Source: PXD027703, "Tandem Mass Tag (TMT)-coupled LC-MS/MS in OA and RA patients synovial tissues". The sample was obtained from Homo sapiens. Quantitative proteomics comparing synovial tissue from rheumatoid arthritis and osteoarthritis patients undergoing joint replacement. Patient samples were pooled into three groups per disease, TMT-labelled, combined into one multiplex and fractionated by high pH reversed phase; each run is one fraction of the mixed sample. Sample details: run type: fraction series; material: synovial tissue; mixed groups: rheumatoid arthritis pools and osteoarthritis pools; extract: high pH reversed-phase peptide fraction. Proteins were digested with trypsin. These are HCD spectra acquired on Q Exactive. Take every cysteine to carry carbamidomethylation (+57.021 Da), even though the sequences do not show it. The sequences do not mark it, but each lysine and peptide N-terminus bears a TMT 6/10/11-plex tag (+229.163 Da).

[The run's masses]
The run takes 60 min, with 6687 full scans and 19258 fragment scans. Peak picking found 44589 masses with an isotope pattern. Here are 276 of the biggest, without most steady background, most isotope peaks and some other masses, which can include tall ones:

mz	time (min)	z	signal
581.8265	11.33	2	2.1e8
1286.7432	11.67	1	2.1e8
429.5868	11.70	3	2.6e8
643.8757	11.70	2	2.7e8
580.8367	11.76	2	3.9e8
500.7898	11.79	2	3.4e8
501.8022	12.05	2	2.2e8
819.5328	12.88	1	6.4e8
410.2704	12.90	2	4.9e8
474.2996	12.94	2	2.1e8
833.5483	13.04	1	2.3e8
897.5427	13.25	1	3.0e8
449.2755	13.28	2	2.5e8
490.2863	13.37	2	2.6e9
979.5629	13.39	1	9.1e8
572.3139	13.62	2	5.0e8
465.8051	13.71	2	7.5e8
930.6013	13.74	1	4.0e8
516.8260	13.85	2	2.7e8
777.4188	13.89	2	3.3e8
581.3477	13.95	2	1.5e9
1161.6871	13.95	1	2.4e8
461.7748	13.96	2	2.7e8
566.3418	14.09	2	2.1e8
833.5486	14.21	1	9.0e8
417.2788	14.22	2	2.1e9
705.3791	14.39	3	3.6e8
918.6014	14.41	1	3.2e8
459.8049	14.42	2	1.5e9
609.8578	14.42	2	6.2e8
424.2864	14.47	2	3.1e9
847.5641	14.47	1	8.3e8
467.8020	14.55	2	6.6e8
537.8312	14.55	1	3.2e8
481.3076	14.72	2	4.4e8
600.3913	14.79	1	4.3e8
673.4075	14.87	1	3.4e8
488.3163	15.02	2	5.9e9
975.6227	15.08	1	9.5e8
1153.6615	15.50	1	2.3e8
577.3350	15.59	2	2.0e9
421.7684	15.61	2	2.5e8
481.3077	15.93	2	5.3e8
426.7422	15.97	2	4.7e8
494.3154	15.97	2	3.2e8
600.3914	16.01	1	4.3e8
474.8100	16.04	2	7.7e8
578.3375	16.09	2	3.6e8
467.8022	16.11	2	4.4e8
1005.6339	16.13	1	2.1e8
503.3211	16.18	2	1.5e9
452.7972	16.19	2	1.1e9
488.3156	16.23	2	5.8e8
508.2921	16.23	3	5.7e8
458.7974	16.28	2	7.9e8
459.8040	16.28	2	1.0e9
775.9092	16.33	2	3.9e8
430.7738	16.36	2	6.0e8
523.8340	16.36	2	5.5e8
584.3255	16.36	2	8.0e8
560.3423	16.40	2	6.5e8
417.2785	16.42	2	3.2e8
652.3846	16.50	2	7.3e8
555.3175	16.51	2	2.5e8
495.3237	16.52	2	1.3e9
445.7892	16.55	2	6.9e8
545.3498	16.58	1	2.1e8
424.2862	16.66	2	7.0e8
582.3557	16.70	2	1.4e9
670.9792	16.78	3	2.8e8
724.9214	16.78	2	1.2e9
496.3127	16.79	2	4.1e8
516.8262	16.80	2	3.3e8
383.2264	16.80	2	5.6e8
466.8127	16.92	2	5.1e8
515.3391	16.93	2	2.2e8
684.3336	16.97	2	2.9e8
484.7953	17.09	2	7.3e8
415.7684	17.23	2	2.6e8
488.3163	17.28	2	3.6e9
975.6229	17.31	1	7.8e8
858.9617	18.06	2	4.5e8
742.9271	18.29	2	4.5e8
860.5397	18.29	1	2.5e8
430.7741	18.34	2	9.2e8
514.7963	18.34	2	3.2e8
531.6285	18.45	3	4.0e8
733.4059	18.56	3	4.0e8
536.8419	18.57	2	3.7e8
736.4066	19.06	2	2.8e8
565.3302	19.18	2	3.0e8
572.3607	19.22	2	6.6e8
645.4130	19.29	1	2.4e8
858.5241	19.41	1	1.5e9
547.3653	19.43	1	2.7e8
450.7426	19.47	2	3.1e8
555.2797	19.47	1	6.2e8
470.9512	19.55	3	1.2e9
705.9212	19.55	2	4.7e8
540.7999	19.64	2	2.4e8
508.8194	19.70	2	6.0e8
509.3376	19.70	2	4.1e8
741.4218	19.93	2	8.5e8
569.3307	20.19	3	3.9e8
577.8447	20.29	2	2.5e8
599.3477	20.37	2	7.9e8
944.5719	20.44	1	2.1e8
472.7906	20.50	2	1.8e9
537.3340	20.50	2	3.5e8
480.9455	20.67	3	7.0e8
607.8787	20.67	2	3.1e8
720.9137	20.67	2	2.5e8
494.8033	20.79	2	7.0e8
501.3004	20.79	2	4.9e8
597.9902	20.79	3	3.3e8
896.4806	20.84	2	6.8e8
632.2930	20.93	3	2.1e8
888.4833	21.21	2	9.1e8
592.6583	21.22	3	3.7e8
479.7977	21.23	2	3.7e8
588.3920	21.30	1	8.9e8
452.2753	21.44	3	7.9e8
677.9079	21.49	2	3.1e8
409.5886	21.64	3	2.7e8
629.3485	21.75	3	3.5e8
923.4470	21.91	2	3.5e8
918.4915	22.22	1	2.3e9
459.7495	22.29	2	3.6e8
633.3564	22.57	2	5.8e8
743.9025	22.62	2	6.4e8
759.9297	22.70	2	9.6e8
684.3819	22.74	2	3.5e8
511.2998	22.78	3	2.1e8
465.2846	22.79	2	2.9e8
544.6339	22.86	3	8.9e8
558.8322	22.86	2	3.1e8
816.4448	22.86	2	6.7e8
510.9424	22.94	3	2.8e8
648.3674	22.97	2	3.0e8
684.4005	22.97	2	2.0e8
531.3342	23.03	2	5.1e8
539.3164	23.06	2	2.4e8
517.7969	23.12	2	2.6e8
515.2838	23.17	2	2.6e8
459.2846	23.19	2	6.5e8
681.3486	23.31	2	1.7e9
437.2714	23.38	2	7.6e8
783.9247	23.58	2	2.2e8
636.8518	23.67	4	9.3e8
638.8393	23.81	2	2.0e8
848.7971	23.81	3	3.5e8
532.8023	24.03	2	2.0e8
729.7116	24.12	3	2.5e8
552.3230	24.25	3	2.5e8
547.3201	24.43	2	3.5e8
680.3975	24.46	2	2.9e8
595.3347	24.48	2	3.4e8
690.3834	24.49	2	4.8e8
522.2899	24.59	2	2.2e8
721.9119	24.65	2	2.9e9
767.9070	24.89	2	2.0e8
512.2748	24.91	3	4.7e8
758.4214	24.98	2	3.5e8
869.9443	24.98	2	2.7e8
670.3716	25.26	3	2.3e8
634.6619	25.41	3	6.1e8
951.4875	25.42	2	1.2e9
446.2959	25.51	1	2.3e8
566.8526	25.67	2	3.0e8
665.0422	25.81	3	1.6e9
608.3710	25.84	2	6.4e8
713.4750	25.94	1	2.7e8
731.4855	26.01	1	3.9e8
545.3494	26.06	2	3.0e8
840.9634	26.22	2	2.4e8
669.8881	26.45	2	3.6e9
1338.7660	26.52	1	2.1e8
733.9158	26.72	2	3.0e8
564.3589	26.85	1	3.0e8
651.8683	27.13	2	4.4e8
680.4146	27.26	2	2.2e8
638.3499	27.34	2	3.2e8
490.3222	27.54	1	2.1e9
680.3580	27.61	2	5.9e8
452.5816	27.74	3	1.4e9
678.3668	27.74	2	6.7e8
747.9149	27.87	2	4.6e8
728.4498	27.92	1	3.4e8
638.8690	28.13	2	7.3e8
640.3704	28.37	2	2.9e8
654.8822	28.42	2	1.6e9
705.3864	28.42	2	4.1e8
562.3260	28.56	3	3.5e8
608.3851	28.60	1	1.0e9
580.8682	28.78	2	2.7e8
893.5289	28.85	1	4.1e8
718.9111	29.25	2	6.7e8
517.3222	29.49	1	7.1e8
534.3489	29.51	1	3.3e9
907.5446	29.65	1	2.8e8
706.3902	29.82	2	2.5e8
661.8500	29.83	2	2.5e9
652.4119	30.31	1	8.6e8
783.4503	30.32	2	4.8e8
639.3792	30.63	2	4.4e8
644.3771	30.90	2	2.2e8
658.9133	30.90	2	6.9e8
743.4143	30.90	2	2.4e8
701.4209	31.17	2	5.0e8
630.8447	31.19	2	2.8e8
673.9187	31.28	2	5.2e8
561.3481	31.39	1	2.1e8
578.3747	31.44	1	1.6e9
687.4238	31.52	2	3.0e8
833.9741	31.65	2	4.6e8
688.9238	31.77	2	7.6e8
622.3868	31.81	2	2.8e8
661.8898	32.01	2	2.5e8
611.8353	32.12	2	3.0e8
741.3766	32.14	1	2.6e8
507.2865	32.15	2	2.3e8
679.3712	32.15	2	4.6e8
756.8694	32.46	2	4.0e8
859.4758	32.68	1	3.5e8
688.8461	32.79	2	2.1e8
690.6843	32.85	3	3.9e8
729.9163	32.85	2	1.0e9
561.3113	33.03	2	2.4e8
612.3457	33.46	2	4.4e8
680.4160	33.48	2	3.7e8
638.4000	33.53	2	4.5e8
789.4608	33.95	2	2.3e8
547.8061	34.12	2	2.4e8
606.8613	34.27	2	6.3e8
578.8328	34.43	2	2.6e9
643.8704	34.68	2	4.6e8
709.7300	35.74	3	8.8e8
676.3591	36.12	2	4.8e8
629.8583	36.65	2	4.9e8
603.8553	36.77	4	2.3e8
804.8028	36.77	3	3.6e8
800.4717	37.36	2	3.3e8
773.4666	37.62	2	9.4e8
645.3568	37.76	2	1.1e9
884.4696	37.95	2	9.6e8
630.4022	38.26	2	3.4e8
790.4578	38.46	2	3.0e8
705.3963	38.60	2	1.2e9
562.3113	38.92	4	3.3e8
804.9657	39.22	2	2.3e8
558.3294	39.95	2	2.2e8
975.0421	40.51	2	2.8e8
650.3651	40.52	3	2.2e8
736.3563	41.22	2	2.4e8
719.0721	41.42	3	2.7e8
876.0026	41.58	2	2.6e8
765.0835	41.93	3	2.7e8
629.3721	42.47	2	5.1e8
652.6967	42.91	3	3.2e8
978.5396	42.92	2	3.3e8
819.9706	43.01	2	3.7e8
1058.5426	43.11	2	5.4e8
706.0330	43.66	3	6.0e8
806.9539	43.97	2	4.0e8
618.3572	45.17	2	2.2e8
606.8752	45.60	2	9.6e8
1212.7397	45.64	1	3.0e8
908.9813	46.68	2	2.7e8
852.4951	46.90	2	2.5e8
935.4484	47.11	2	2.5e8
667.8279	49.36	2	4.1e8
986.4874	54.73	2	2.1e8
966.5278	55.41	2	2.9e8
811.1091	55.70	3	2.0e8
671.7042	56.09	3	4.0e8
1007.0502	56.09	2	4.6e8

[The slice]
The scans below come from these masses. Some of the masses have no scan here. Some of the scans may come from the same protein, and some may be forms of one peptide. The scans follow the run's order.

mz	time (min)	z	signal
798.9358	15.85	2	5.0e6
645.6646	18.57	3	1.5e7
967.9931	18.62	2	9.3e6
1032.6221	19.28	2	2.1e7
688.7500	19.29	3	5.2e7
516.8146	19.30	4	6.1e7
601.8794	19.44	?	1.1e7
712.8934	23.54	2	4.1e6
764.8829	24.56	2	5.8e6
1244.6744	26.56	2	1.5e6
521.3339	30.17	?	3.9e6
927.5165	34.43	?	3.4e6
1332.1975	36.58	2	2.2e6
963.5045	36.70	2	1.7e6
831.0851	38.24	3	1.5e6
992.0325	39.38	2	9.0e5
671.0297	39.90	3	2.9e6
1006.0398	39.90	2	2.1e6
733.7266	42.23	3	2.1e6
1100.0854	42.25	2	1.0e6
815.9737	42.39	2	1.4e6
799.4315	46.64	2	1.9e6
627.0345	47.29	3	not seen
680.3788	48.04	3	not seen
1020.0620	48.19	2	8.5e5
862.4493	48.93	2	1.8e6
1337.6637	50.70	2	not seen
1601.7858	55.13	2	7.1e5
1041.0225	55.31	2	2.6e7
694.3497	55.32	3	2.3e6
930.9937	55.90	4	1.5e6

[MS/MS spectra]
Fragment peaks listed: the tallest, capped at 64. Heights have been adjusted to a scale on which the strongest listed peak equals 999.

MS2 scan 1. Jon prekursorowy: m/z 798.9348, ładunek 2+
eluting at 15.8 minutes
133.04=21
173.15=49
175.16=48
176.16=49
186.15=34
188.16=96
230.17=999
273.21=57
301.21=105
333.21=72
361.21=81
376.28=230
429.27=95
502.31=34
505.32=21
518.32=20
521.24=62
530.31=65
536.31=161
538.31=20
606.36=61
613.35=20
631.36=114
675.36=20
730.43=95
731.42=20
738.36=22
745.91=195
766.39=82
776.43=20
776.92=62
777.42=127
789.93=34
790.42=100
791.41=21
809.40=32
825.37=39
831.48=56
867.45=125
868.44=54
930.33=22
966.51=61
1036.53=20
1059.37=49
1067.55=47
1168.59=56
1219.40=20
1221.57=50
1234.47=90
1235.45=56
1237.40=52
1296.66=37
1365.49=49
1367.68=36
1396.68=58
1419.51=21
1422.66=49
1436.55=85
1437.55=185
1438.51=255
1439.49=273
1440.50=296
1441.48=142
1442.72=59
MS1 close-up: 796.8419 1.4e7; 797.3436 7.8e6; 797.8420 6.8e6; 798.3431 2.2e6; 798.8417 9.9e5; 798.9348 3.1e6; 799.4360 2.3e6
Fragment ions: 376.28 is y1 +K, 505.32 is y2 +E, 606.36 is y3 +T, 766.39 is y4 +C, 867.45 is y5 +T, 966.51 is y6 +V, 1067.55 is y7 +T, 1296.66 is y9 +QT, 301.21 is b1 +A, 429.27 is b2 +Q, 530.31 is b3 +T, 631.36 is b4 +T, 730.43 is b5 +V, 831.48 is b6 +T, 613.35 is b4-18, 273.21 is a1, 502.31 is a3, 789.93 is precursor-18^2, 790.42 is precursor-17^2, 133.04 is imm C(cam), 230.17 is intact tag
Rank 1: AQTTVTCTEK - confident

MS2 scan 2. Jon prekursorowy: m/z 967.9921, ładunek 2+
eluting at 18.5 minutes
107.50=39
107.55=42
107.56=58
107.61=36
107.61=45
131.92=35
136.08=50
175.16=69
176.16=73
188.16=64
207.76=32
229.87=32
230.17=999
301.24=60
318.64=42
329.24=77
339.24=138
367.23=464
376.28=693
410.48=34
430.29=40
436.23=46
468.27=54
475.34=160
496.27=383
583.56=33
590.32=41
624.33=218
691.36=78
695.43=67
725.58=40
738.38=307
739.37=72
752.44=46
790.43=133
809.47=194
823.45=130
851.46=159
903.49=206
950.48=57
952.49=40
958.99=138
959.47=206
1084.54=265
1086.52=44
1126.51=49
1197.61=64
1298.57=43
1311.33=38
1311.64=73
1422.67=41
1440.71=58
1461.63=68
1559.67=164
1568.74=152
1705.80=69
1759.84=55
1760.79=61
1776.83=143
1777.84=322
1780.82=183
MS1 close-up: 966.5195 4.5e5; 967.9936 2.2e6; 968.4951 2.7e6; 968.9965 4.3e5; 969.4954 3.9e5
Fragment ions: 376.28 is y1 +K, 475.34 is y2 +V, 695.43 is y4 +GY, 809.47 is y6 +GG, 1084.54 is y8 +DC, 1197.61 is y9 +I, 1311.64 is y10 +N, 1568.74 is y12 +EQ, 367.23 is b1 +H, 496.27 is b2 +E, 624.33 is b3 +Q, 738.38 is b4 +N, 851.46 is b5 +I, 1126.51 is b7 +DC, 952.49 is y7-17, 1422.67 is y11-17, 339.24 is a1, 468.27 is a2, 958.99 is precursor-18^2, 959.47 is precursor-17^2, 136.08 is imm Y, 230.17 is intact tag
Rank 1: HEQNIDCGGGYVK - confident

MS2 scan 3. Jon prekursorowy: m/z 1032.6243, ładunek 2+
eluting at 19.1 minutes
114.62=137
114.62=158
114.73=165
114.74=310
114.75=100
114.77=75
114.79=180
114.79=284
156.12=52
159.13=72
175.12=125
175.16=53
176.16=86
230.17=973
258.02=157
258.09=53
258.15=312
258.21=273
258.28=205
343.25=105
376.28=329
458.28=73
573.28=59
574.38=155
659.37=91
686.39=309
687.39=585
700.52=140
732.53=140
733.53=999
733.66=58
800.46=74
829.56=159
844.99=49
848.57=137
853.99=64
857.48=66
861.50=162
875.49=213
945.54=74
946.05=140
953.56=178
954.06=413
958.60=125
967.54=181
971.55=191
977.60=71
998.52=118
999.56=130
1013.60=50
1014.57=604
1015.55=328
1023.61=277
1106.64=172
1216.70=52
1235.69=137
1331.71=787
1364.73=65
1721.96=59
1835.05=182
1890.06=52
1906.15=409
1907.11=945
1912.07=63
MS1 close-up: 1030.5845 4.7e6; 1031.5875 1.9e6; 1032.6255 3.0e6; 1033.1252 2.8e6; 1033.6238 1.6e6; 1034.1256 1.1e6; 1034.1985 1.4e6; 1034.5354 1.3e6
Fragment ions: 376.28 is y1 +K, 733.53 is y2 +K, 848.57 is y3 +D, 977.60 is y4 +E, 1106.64 is y5 +E, 1235.69 is y6 +E, 1364.73 is y7 +E, 861.50 is y8^2 +K, 343.25 is b1 +L, 700.52 is b2 +K, 829.56 is b3 +E, 958.60 is b4 +E, 1216.70 is b6 +EE, 1331.71 is b7 +D, 844.99 is b8^2 +K, 1023.61 is precursor-18^2, 230.17 is intact tag
Rank 1: LKEEEEDKK - confident

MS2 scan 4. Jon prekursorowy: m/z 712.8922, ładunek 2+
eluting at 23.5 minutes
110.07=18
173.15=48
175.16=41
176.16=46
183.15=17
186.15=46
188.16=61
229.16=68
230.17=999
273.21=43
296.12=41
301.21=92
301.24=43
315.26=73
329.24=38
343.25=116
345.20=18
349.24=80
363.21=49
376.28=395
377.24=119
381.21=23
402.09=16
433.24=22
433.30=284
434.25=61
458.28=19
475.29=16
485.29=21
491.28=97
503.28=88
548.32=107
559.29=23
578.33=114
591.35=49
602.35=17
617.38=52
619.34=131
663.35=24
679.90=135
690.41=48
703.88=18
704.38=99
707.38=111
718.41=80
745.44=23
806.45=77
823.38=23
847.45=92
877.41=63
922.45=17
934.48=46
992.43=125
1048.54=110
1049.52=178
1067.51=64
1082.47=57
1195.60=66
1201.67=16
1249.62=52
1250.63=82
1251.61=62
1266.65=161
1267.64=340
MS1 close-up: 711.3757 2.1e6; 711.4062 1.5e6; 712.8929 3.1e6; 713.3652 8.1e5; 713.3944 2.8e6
Fragment ions: 376.28 is y1 +K, 578.33 is y3 +SD, 707.38 is y4 +E, 806.45 is y5 +V, 1048.54 is y7 +NQ, 377.24 is b1 +F, 491.28 is b2 +N, 619.34 is b3 +Q, 718.41 is b4 +V, 847.45 is b5 +E, 934.48 is b6 +S, 1049.52 is b7 +D, 349.24 is a1, 591.35 is a3, 690.41 is a4, 703.88 is precursor-18^2, 704.38 is precursor-17^2, 230.17 is intact tag
Rank 1: FNQVESDK - confident

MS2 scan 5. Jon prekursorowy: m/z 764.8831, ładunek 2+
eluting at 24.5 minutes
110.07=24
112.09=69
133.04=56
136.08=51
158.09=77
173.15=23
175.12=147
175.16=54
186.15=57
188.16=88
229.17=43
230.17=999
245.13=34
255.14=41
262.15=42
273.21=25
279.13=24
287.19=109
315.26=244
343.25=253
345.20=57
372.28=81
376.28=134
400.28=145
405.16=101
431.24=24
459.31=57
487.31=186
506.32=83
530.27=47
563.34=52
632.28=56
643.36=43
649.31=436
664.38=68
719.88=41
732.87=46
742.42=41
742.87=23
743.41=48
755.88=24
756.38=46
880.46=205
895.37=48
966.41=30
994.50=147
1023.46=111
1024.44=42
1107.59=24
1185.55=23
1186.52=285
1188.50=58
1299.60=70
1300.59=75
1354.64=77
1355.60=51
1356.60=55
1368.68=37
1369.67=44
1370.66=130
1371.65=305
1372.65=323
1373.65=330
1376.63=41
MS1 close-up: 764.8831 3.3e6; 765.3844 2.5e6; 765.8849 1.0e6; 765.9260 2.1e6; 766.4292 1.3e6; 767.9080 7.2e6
Fragment ions: 175.12 is y1 +R, 262.15 is y2 +S, 649.31 is y5 +NLC, 1023.46 is y9, 1186.52 is y10 +Y, 343.25 is b1 +I, 506.32 is b2 +Y, 563.34 is b3 +G, 664.38 is b4 +T, 880.46 is b6 +TD, 994.50 is b7 +N, 1107.59 is b8 +L, 1354.64 is b10 +CS, 158.09 is y1-17, 245.13 is y2-17, 405.16 is y3-17, 632.28 is y5-17, 315.26 is a1, 755.88 is precursor-18^2, 756.38 is precursor-17^2, 112.09 is imm R-17, 133.04 is imm C(cam), 136.08 is imm Y, 230.17 is intact tag
Rank 1: IYGTTDNLCSR - confident

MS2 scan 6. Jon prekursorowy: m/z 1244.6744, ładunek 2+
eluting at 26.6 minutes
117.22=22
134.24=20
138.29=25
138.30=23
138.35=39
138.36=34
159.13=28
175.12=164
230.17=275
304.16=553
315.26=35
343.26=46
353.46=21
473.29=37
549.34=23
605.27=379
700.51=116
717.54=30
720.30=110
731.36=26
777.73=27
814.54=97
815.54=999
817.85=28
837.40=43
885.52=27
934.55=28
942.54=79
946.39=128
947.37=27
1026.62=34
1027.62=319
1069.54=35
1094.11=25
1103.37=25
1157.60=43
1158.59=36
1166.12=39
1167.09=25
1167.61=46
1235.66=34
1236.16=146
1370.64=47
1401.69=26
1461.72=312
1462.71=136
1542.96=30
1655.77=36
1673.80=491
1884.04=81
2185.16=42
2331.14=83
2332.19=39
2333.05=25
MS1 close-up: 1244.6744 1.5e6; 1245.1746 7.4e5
Fragment ions: 175.12 is y1 +R, 304.16 is y2 +E, 605.27 is y4 +WD, 720.30 is y5 +D, 946.39 is y7 +PE, 1461.72 is y10 +ASK, 731.36 is y10^2, 1673.80 is y12 +PD, 837.40 is y12^2, 343.26 is b1 +I, 700.51 is b2 +K, 815.54 is b3 +D, 1027.62 is b5 +PD, 1542.96 is b8 +ASK, 942.54 is b11^2 +PED, 2185.16 is b13 +WD, 315.26 is a1, 1235.66 is precursor-18^2, 1236.16 is precursor-17^2, 473.29 is int KD, 230.17 is intact tag
Rank 1: IKDPDASKPEDWDER - probable

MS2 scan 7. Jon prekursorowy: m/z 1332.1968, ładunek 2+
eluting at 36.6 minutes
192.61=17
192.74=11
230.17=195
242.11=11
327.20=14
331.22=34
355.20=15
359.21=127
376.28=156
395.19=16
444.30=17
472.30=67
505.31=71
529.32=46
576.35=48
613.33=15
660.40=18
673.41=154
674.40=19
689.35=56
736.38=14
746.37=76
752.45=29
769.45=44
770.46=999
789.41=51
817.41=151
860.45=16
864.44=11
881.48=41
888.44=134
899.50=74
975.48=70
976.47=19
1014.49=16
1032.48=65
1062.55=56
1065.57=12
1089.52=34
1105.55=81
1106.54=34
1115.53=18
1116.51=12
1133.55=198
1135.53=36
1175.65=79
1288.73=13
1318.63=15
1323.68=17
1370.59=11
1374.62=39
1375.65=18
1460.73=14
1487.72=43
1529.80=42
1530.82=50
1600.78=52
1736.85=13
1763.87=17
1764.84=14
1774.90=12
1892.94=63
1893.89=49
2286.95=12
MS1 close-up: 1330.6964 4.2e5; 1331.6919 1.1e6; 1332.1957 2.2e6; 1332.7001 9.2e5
Fragment ions: 376.28 is y1 +K, 505.31 is y2 +E, 576.35 is y3 +A, 673.41 is y4 +P, 770.46 is y5 +P, 899.50 is y6 +E, 1062.55 is y7 +Y, 1175.65 is y8 +L, 1288.73 is y9 +I, 359.21 is b1 +E, 472.30 is b2 +L, 529.32 is b3 +G, 689.35 is b4 +C, 746.37 is b5 +G, 817.41 is b6 +A, 888.44 is b7 +A, 975.48 is b8 +S, 1032.48 is b9 +G, 1133.55 is b10 +T, 1487.72 is b14, 1763.87 is b16 +LY, 1892.94 is b17 +E, 752.45 is y5-18, 881.48 is y6-18, 1014.49 is b9-18, 1115.53 is b10-18, 331.22 is a1, 444.30 is a2, 789.41 is a6, 860.45 is a7, 1105.55 is a10, 242.11 is int PSG, 355.20 is int PSGI, 395.19 is int EPPA, 230.17 is intact tag
Rank 1: ELGCGAASGTPSGILYEPPAEK selected as M+1 - confident

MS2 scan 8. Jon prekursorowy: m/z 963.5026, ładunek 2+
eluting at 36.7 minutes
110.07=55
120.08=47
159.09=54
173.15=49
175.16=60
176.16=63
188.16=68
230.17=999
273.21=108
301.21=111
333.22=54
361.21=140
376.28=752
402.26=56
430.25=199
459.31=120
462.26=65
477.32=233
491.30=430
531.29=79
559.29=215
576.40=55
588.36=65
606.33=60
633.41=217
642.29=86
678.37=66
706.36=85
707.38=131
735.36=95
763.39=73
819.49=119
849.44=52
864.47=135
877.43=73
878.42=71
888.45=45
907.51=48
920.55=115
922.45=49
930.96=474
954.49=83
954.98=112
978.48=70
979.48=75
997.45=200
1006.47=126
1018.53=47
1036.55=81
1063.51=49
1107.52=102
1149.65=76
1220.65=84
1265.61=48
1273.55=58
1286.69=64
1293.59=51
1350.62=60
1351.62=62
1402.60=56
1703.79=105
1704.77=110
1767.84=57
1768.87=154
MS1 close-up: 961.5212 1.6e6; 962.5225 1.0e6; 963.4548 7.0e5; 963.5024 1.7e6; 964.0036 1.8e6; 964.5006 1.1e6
Fragment ions: 376.28 is y1 +K, 477.32 is y2 +T, 576.40 is y3 +V, 633.41 is y4 +G, 819.49 is y5 +W, 920.55 is y6 +T, 1220.65 is y9 +GNE, 301.21 is b1 +A, 430.25 is b2 +E, 559.29 is b3 +E, 706.36 is b4 +F, 763.39 is b5 +G, 877.43 is b6 +N, 1006.47 is b7 +E, 1107.52 is b8 +T, 1293.59 is b9 +W, 1350.62 is b10 +G, 459.31 is y2-18, 273.21 is a1, 402.26 is a2, 531.29 is a3, 849.44 is a6, 978.48 is a7, 1265.61 is a9, 954.49 is precursor-18^2, 954.98 is precursor-17^2, 120.08 is imm F, 159.09 is imm W, 230.17 is intact tag, 979.48 is a7+i, 1351.62 is b10+i
Rank 1: AEEFGNETWGVTK - confident

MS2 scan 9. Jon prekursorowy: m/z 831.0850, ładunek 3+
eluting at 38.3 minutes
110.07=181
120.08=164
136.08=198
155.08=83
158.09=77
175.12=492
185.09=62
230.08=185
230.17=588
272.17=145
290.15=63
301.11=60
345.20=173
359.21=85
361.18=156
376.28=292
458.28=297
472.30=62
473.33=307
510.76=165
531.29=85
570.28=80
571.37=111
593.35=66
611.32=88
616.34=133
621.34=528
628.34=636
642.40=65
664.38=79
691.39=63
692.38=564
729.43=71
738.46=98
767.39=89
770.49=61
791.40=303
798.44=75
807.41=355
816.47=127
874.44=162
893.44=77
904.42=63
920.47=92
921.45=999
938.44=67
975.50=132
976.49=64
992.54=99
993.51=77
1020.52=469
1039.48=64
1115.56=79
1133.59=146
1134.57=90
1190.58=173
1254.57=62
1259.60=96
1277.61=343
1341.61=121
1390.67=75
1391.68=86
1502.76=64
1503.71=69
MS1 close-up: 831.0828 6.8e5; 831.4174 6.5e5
Fragment ions: 175.12 is y1 +R, 738.46 is y6, 359.21 is b1 +E, 472.30 is b2 +L, 571.37 is b3 +V, 642.40 is b4 +A, 729.43 is b5 +S, 816.47 is b6 +S, 158.09 is y1-17, 798.44 is b6-18, 110.07 is imm H, 120.08 is imm F, 230.17 is intact tag
Rank 1: ELVASSPEM(+15.99)GQ(+0.98)DFDHVTLLR selected as M+1 - possible; ELVASSPEM(+15.99)GQDFDHVTLLR selected as M+2 - unlikely

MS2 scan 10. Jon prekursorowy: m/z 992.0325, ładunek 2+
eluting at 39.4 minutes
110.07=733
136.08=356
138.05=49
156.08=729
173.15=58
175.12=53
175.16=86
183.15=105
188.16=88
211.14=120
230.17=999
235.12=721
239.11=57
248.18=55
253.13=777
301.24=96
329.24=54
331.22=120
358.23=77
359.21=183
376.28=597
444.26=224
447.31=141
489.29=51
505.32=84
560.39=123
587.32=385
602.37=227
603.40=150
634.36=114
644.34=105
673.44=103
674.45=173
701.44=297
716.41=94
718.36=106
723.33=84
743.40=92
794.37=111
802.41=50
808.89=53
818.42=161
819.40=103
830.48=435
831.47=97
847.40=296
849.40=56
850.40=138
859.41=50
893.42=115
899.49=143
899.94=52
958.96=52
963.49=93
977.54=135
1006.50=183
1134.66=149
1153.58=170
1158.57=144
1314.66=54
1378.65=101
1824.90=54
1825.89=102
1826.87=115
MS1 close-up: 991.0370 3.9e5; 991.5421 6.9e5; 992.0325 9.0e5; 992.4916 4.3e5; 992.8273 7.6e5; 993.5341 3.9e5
Fragment ions: 376.28 is y1 +K, 505.32 is y2 +E, 634.36 is y3 +E, 830.48 is y5 +PV, 977.54 is y6 +F, 329.24 is b1 +V, 444.26 is b2 +D, 893.42 is b6, 1006.50 is b7 +L, 1153.58 is b8 +F, 716.41 is y4-17, 718.36 is y10-17^2, 819.40 is y12-17^2, 301.24 is a1, 230.17 is intact tag
Rank 1: VDSTTCLFPVEEK - confident

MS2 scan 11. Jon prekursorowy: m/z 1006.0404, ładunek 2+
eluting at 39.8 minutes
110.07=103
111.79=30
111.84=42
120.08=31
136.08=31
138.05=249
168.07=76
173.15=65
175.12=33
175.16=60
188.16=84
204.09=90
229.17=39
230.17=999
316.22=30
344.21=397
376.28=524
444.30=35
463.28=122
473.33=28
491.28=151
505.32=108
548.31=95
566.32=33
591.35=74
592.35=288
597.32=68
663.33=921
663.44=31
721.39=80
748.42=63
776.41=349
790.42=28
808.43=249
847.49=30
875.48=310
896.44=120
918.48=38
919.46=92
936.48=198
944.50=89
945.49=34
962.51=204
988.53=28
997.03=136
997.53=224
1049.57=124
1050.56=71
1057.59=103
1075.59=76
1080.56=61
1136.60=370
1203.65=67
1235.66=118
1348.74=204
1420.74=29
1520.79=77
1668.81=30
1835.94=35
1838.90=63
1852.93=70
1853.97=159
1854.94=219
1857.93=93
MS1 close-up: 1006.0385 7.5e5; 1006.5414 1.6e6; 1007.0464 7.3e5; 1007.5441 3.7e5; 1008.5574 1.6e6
Fragment ions: 376.28 is y1 +K, 505.32 is y2 +E, 592.35 is y3 +S, 721.39 is y4 +E, 808.43 is y5 +S, 936.48 is y6 +Q, 1049.57 is y7 +I, 1136.60 is y8 +S, 1235.66 is y9 +V, 1348.74 is y10 +L, 1520.79 is y12 +GD, 344.21 is b1 +N, 491.28 is b2 +F, 548.31 is b3 +G, 663.33 is b4 +D, 776.41 is b5 +L, 875.48 is b6 +V, 962.51 is b7 +S, 1075.59 is b8 +I, 1203.65 is b9 +Q, 790.42 is y5-18, 918.48 is y6-18, 919.46 is y6-17, 944.50 is b7-18, 945.49 is b7-17, 1057.59 is b8-18, 316.22 is a1, 463.28 is a2, 748.42 is a5, 847.49 is a6, 997.03 is precursor-18^2, 997.53 is precursor-17^2, 120.08 is imm F, 230.17 is intact tag
Rank 1: NFGDLVSIQSESEK - confident

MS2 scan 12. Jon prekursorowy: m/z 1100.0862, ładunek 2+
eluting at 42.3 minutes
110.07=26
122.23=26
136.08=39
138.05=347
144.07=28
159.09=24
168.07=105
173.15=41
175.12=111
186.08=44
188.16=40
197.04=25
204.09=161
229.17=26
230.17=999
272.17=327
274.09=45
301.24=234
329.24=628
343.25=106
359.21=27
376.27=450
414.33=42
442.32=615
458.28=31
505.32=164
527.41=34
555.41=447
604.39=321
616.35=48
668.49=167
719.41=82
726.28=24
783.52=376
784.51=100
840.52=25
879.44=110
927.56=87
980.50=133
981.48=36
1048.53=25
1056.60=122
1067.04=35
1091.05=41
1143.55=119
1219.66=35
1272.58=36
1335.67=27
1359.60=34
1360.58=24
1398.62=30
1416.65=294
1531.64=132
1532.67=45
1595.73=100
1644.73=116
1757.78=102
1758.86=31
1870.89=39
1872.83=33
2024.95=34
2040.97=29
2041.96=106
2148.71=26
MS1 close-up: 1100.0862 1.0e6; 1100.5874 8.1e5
Fragment ions: 376.27 is y1 +K, 505.32 is y2 +E, 604.39 is y3 +V, 719.41 is y4 +D, 879.44 is y5 +C, 980.50 is y6 +T, 1143.55 is y7 +Y, 1272.58 is y8 +E, 1359.60 is y9 +S, 1416.65 is y10 +G, 329.24 is b1 +V, 442.32 is b2 +I, 555.41 is b3 +L, 668.49 is b4 +L, 783.52 is b5 +D, 927.56 is b7 +GS, 1056.60 is b8 +E, 1219.66 is b9 +Y, 1398.62 is y10-18, 301.24 is a1, 414.33 is a2, 527.41 is a3, 136.08 is imm Y, 230.17 is intact tag
Rank 1: VILLDGSEYTCDVEK - confident

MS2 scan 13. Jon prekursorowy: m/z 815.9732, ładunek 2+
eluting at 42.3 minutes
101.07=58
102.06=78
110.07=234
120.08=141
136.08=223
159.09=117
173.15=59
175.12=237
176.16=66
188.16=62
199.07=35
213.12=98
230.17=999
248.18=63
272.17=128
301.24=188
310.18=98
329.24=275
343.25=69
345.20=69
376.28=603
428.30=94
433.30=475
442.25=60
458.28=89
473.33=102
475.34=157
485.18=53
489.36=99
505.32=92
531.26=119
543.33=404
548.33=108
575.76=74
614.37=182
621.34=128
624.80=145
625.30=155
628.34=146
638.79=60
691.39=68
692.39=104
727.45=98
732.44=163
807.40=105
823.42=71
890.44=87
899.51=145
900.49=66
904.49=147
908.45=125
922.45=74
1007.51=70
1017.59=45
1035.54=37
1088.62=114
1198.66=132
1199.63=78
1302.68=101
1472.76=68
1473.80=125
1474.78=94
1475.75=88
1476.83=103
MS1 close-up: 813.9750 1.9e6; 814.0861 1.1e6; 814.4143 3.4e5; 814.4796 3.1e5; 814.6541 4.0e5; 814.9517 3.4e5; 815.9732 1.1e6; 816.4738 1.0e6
Fragment ions: 175.12 is y1 +R, 904.49 is y8, 1017.59 is y9 +L, 1088.62 is y10 +A, 343.25 is b1 +I, 543.33 is b3 +AE, 614.37 is b4 +A, 727.45 is b5 +L, 1199.63 is y11-18, 102.06 is imm E, 120.08 is imm F, 230.17 is intact tag
Rank 1: IAEALLSDLPGFR - probable

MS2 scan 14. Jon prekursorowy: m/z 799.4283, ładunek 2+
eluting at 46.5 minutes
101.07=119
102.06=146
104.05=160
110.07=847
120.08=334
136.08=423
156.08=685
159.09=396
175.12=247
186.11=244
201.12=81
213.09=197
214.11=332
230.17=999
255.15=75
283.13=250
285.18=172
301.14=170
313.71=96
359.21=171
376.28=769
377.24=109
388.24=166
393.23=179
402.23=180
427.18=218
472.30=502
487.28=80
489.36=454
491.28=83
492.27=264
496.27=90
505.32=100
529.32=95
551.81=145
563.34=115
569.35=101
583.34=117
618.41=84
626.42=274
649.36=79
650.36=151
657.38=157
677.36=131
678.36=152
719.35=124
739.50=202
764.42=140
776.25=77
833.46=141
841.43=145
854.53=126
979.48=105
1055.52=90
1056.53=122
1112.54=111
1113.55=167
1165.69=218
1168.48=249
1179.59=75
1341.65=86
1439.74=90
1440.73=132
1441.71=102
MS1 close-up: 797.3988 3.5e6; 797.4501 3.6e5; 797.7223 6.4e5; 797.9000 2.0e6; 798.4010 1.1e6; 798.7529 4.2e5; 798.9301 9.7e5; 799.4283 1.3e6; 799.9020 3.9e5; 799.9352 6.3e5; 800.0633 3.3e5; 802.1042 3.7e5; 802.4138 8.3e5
Fragment ions: -
Rank 1: unassigned

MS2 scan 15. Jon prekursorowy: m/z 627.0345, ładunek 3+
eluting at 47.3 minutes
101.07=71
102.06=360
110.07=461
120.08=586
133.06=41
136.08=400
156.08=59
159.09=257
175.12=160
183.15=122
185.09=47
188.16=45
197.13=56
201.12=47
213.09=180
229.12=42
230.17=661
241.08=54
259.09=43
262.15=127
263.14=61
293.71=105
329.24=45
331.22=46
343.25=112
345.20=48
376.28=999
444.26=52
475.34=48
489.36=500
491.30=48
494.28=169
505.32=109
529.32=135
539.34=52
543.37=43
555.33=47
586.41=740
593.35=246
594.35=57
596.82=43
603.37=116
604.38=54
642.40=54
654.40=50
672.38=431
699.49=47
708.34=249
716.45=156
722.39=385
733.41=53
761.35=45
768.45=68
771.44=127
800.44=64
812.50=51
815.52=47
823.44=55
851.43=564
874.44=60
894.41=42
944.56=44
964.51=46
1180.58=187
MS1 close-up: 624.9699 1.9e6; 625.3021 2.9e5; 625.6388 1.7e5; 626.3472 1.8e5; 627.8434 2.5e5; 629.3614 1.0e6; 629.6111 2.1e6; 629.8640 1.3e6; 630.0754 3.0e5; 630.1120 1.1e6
Fragment ions: 376.28 is y1 +K, 489.36 is y2 +I, 586.41 is y3 +P, 293.71 is y3^2, 699.49 is y4 +L, 331.22 is b1 +T, 494.28 is b2 +Y, 593.35 is b3 +V, 722.39 is b4 +E, 851.43 is b5 +E, 964.51 is b6 +I, 823.44 is a5, 201.12 is int VE-28, 229.12 is int VE, 241.08 is int EE-18, 259.09 is int EE, 263.14 is int YV, 102.06 is imm E, 136.08 is imm Y, 230.17 is intact tag
Rank 1: TYVEEITDLPIK - confident

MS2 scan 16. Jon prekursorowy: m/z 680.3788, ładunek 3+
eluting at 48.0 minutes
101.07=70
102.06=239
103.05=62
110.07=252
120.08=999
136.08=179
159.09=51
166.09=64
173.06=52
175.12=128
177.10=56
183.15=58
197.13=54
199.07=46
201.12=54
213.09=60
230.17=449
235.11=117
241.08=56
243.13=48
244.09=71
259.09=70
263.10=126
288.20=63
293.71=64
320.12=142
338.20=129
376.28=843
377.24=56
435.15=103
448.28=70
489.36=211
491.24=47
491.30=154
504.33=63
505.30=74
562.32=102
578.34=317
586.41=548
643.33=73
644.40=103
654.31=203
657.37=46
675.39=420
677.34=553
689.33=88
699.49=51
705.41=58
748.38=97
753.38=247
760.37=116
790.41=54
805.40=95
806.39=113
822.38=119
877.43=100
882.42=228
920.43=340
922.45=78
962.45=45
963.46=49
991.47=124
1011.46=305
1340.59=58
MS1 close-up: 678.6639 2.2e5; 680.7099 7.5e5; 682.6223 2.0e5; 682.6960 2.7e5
Against scan 15, the neutral mass is about 160.03 Da heavier. Shared peaks include that scan's y1, y2, y3, y3^2 and y4. Moved by the same mass: scan 15's b1 to 491.24 (b2 here), b2 to 654.31 (b3 here), b3 to 753.38 (b4 here), b4 to 882.42 (b5 here), b5 to 1011.46 (b6 here).
Fragment ions: 376.28 is y1 +K, 489.36 is y2 +I, 586.41 is y3 +P, 293.71 is y3^2, 699.49 is y4 +L, 491.24 is b2 +CT, 654.31 is b3 +Y, 753.38 is b4 +V, 882.42 is b5 +E, 1011.46 is b6 +E, 102.06 is imm E, 136.08 is imm Y, 230.17 is intact tag
Rank 1: CTYVEEITDLPIK - confident

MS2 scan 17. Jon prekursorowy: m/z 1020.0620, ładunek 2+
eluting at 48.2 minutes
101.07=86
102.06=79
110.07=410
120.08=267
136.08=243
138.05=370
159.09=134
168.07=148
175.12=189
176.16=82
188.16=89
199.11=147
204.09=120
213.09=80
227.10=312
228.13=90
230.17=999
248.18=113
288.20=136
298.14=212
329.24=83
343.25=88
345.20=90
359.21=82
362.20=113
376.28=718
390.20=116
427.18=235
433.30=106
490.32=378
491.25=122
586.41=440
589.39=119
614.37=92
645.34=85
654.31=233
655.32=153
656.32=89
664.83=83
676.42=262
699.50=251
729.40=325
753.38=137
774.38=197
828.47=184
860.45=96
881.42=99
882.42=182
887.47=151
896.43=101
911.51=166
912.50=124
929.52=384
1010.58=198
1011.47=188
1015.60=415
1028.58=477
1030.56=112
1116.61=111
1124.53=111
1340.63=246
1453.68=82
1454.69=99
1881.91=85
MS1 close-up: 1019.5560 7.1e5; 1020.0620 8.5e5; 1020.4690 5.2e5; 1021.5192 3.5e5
The same neutral mass as scan 16, in a different charge state and at about the same time. Recurring here: that scan's b2, b3, b4, b5, b6, y1, y3 and y4.
Fragment ions: 376.28 is y1 +K, 586.41 is y3 +PI, 699.50 is y4 +L, 390.20 is b1 +C, 491.25 is b2 +T, 654.31 is b3 +Y, 753.38 is b4 +V, 882.42 is b5 +E, 1011.47 is b6 +E, 1124.53 is b7 +I, 1340.63 is b9 +TD, 362.20 is a1, 102.06 is imm E, 136.08 is imm Y, 230.17 is intact tag
Rank 1: CTYVEEITDLPIK - confident

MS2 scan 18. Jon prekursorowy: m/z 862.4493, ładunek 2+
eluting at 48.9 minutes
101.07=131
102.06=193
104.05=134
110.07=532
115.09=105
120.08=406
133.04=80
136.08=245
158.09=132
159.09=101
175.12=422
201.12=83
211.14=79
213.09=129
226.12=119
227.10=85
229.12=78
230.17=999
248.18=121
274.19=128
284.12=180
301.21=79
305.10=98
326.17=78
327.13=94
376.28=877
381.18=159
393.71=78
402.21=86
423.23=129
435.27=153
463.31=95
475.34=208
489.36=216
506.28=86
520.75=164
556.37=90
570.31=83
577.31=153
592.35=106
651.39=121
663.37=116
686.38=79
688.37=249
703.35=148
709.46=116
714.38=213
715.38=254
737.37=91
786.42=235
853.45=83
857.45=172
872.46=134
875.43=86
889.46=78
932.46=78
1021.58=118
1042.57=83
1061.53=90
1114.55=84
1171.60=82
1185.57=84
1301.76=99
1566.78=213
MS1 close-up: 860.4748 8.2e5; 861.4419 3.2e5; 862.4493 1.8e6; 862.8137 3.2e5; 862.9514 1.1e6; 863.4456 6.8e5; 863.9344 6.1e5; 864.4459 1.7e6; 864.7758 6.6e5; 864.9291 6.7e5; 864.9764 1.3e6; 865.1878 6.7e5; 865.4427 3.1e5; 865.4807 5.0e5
Fragment ions: 175.12 is y1 +R, 274.19 is y2 +V, 875.43 is y7, 1061.53 is y8 +W, 663.37 is b4, 158.09 is y1-17, 857.45 is y7-18, 853.45 is precursor-18^2, 101.07 is imm Q, 102.06 is imm E, 120.08 is imm F, 159.09 is imm W, 230.17 is intact tag
Rank 1: GTFQWTIEEEVR - probable

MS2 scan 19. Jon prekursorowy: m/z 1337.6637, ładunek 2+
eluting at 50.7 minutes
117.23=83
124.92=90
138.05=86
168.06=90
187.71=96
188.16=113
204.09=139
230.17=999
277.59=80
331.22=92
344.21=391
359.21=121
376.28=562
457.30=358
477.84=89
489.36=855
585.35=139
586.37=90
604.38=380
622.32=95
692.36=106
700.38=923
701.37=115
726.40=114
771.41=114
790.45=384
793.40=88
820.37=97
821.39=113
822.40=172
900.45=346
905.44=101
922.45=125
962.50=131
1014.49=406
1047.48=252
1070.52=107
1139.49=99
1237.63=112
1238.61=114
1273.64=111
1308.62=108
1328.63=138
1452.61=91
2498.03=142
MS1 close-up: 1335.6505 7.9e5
Fragment ions: 376.28 is y1 +K, 489.36 is y2 +L, 604.38 is y3 +D, 790.45 is y5 +AD, 962.50 is y7 +GD, 1237.63 is y9 +FQ, 344.21 is b1 +N, 457.30 is b2 +L, 585.35 is b3 +Q, 700.38 is b4 +D, 771.41 is b5 +A, 900.45 is b6 +E, 1014.49 is b7 +N, 1308.62 is b9 +FF, 586.37 is y3-18, 821.39 is y12-18^2, 1328.63 is precursor-17^2, 230.17 is intact tag
Rank 1: NLQDAENFFQFQGDADDLK selected as M+1 - probable

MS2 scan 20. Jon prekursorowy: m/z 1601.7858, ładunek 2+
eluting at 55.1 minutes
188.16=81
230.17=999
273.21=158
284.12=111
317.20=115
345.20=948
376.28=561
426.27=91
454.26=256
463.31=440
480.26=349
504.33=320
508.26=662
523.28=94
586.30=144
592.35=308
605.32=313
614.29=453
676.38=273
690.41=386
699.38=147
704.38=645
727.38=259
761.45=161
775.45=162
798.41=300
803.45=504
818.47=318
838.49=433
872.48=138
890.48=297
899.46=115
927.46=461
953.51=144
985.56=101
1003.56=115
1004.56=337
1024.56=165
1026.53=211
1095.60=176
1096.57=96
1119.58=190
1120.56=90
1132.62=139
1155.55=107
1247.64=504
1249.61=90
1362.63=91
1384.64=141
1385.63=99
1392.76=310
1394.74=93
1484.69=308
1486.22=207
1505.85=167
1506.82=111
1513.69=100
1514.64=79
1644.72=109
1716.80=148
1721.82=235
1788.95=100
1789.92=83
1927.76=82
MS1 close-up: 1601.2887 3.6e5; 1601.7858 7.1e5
Fragment ions: -
Rank 1: none found

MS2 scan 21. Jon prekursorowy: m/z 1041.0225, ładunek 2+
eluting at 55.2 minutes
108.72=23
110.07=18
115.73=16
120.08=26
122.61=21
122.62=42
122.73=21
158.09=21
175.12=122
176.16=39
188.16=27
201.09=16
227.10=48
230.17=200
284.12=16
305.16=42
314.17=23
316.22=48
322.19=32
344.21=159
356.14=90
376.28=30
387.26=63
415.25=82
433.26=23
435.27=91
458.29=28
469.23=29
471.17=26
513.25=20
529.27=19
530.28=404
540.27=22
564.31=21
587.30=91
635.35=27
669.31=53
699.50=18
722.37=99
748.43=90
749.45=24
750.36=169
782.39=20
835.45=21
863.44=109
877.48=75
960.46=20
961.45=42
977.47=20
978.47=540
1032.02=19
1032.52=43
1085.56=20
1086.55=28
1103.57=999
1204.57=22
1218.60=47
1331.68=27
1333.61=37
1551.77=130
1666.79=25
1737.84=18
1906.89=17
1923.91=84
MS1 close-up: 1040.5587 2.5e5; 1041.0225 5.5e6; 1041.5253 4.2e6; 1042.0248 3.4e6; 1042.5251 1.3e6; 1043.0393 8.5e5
Fragment ions: 175.12 is y1 +R, 322.19 is y2 +F, 435.27 is y3 +I, 564.31 is y4 +E, 635.35 is y5 +A, 748.43 is y6 +L, 877.48 is y7 +E, 1103.57 is y9 +PE, 1218.60 is y10 +D, 1331.68 is y11 +I, 1551.77 is y13 +GY, 1666.79 is y14 +D, 1737.84 is y15 +A, 344.21 is b1 +N, 415.25 is b2 +A, 530.28 is b3 +D, 587.30 is b4 +G, 750.36 is b5 +Y, 863.44 is b6 +I, 978.47 is b7 +D, 1204.57 is b9 +PE, 1333.61 is b10 +E, 158.09 is y1-17, 305.16 is y2-17, 1085.56 is y9-18, 1086.55 is y9-17, 513.25 is b3-17, 960.46 is b7-18, 961.45 is b7-17, 316.22 is a1, 387.26 is a2, 722.37 is a5, 835.45 is a6, 1032.02 is precursor-18^2, 1032.52 is precursor-17^2, 201.09 is int AE, 227.10 is int PE, 314.17 is int ELA, 356.14 is int PEE, 469.23 is int PEEL, 471.17 is int DPEE, 540.27 is int PEELA, 669.31 is int PEELAE, 120.08 is imm F, 230.17 is intact tag
Rank 1: NADGYIDPEELAEIFR - confident

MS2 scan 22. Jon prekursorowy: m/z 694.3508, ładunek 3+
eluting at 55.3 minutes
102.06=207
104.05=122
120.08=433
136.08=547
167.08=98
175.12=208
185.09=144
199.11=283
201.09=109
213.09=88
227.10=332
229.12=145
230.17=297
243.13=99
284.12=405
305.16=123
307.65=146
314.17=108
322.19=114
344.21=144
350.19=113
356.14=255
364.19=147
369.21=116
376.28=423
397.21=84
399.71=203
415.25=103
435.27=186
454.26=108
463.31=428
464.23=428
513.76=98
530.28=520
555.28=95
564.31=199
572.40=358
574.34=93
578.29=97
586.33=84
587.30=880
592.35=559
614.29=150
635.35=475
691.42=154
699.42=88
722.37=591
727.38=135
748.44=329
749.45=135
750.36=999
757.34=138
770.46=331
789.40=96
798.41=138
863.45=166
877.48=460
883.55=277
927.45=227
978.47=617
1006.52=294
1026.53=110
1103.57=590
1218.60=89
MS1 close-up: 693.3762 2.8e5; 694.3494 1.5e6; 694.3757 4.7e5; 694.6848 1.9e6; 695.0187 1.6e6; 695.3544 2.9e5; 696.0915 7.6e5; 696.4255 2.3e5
Same neutral mass as scan 21, in a different charge state and at about the same time. The peaks in common include that scan's y2, y3, y4, y5, y6, y7, y9 and y10.
Fragment ions: 175.12 is y1 +R, 322.19 is y2 +F, 435.27 is y3 +I, 564.31 is y4 +E, 635.35 is y5 +A, 748.44 is y6 +L, 877.48 is y7 +E, 1006.52 is y8 +E, 1103.57 is y9 +P, 1218.60 is y10 +D, 344.21 is b1 +N, 415.25 is b2 +A, 530.28 is b3 +D, 587.30 is b4 +G, 750.36 is b5 +Y, 863.45 is b6 +I, 978.47 is b7 +D, 305.16 is y2-17, 722.37 is a5, 185.09 is int DP-28, 199.11 is int PE-28, 201.09 is int AE, 213.09 is int DP, 227.10 is int PE, 229.12 is int ID, 243.13 is int EL, 314.17 is int ELA, 356.14 is int PEE, 102.06 is imm E, 120.08 is imm F, 136.08 is imm Y, 230.17 is intact tag
Rank 1: NADGYIDPEELAEIFR - confident

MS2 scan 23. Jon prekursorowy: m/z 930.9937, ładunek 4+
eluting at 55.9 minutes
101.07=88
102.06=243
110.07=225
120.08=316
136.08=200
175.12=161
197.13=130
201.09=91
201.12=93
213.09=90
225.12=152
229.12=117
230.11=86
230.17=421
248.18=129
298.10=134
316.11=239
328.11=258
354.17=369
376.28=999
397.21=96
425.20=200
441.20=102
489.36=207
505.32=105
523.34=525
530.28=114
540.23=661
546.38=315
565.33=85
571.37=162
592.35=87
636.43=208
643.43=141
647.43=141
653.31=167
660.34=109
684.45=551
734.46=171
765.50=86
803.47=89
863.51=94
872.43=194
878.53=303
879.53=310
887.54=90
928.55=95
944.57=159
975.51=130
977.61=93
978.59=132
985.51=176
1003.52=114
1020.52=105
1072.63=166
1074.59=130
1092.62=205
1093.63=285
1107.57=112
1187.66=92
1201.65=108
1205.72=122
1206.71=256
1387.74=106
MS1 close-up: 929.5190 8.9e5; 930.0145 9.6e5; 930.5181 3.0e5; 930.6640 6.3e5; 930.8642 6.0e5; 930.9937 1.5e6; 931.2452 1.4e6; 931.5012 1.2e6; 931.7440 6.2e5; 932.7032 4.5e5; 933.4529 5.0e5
Fragment ions: 376.28 is y1 +K, 489.36 is y2 +L, 546.38 is y3 +G, 647.43 is y4 +T, 734.46 is y5 +S, 863.51 is y6 +E, 1107.57 is y8 +ED, 571.37 is b3 +VLE, 684.45 is b4 +L, 944.57 is b6 +PY, 1072.63 is b7 +Q, 1387.74 is b10 +GEE, 298.10 is int GEE-18, 316.11 is int GEE, 328.11 is int PDD, 441.20 is int LPDD, 101.07 is imm Q, 102.06 is imm E, 136.08 is imm Y, 230.17 is intact tag
Rank 1: VLELPYQGEELSM(+15.99)VILLPDDIEDESTGLK selected as M+1 - likely; VLELPYQGEELSMVILLP(+15.99)DDIEDESTGLK selected as M+1 - unlikely

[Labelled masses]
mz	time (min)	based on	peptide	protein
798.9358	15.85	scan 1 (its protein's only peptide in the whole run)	AQTTVTCTEK	CFHR3 (rests on one peptide)
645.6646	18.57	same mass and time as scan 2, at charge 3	HEQNIDCGGGYVK	CALR
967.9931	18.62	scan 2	HEQNIDCGGGYVK	CALR
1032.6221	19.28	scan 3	LKEEEEDKK	CALR
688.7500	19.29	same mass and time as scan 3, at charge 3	LKEEEEDKK	CALR
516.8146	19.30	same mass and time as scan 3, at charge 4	LKEEEEDKK	CALR
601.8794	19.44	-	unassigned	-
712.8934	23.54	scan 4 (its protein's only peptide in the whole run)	FNQVESDK	GALNT2 (rests on one peptide)
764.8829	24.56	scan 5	IYGTTDNLCSR	MRC1
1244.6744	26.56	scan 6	IKDPDASKPEDWDER	CALR
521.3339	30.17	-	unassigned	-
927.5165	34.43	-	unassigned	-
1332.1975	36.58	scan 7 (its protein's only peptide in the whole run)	ELGCGAASGTPSGILYEPPAEK selected as M+1	CD5L (rests on one peptide)
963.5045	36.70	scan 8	AEEFGNETWGVTK	CALR
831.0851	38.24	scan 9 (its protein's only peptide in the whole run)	ELVASSPEM(+15.99)GQ(+0.98)DFDHVTLLR selected as M+1 (only a guess)	SPTB, if the peptide is right (rests on one peptide)
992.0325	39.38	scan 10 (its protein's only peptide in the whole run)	VDSTTCLFPVEEK	GFPT1 (rests on one peptide)
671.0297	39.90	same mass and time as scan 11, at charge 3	NFGDLVSIQSESEK	MRC1
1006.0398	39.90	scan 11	NFGDLVSIQSESEK	MRC1
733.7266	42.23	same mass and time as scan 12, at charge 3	VILLDGSEYTCDVEK	EPB41L3
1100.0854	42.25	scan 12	VILLDGSEYTCDVEK	EPB41L3
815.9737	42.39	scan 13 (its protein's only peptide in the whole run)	IAEALLSDLPGFR	DYNC2H1 (rests on one peptide)
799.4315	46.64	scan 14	unassigned	-
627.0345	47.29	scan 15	TYVEEITDLPIK	PSMD12
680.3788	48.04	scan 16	CTYVEEITDLPIK	PSMD12
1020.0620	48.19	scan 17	CTYVEEITDLPIK	PSMD12
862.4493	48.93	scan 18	GTFQWTIEEEVR	MRC1
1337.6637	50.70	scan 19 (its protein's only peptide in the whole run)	NLQDAENFFQFQGDADDLK selected as M+1	SPTB (rests on one peptide)
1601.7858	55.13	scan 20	unassigned	-
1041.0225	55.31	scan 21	NADGYIDPEELAEIFR	TNNC2
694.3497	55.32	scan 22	NADGYIDPEELAEIFR	TNNC2
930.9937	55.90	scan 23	VLELPYQGEELSM(+15.99)VILLPDDIEDESTGLK selected as M+1 (site uncertain)	SERPINB1

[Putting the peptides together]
- Scans 2, 3, 6 and 8: 4 peptides of Calreticulin (CALR, P27797). These scans cover residues 99-111, 208-222, 339-351 and 367-375 of its 417 residues.
- Scans 5, 11 and 18: 3 peptides of Macrophage mannose receptor 1 (MRC1, P22897). These scans cover residues 141-151, 574-585 and 831-844 of its 1456 residues.
- Scans 15, 16 and 17: 2 peptides of 26S proteasome non-ATPase regulatory subunit 12 (PSMD12, O00232). These scans cover residues 109-121 of its 456 residues.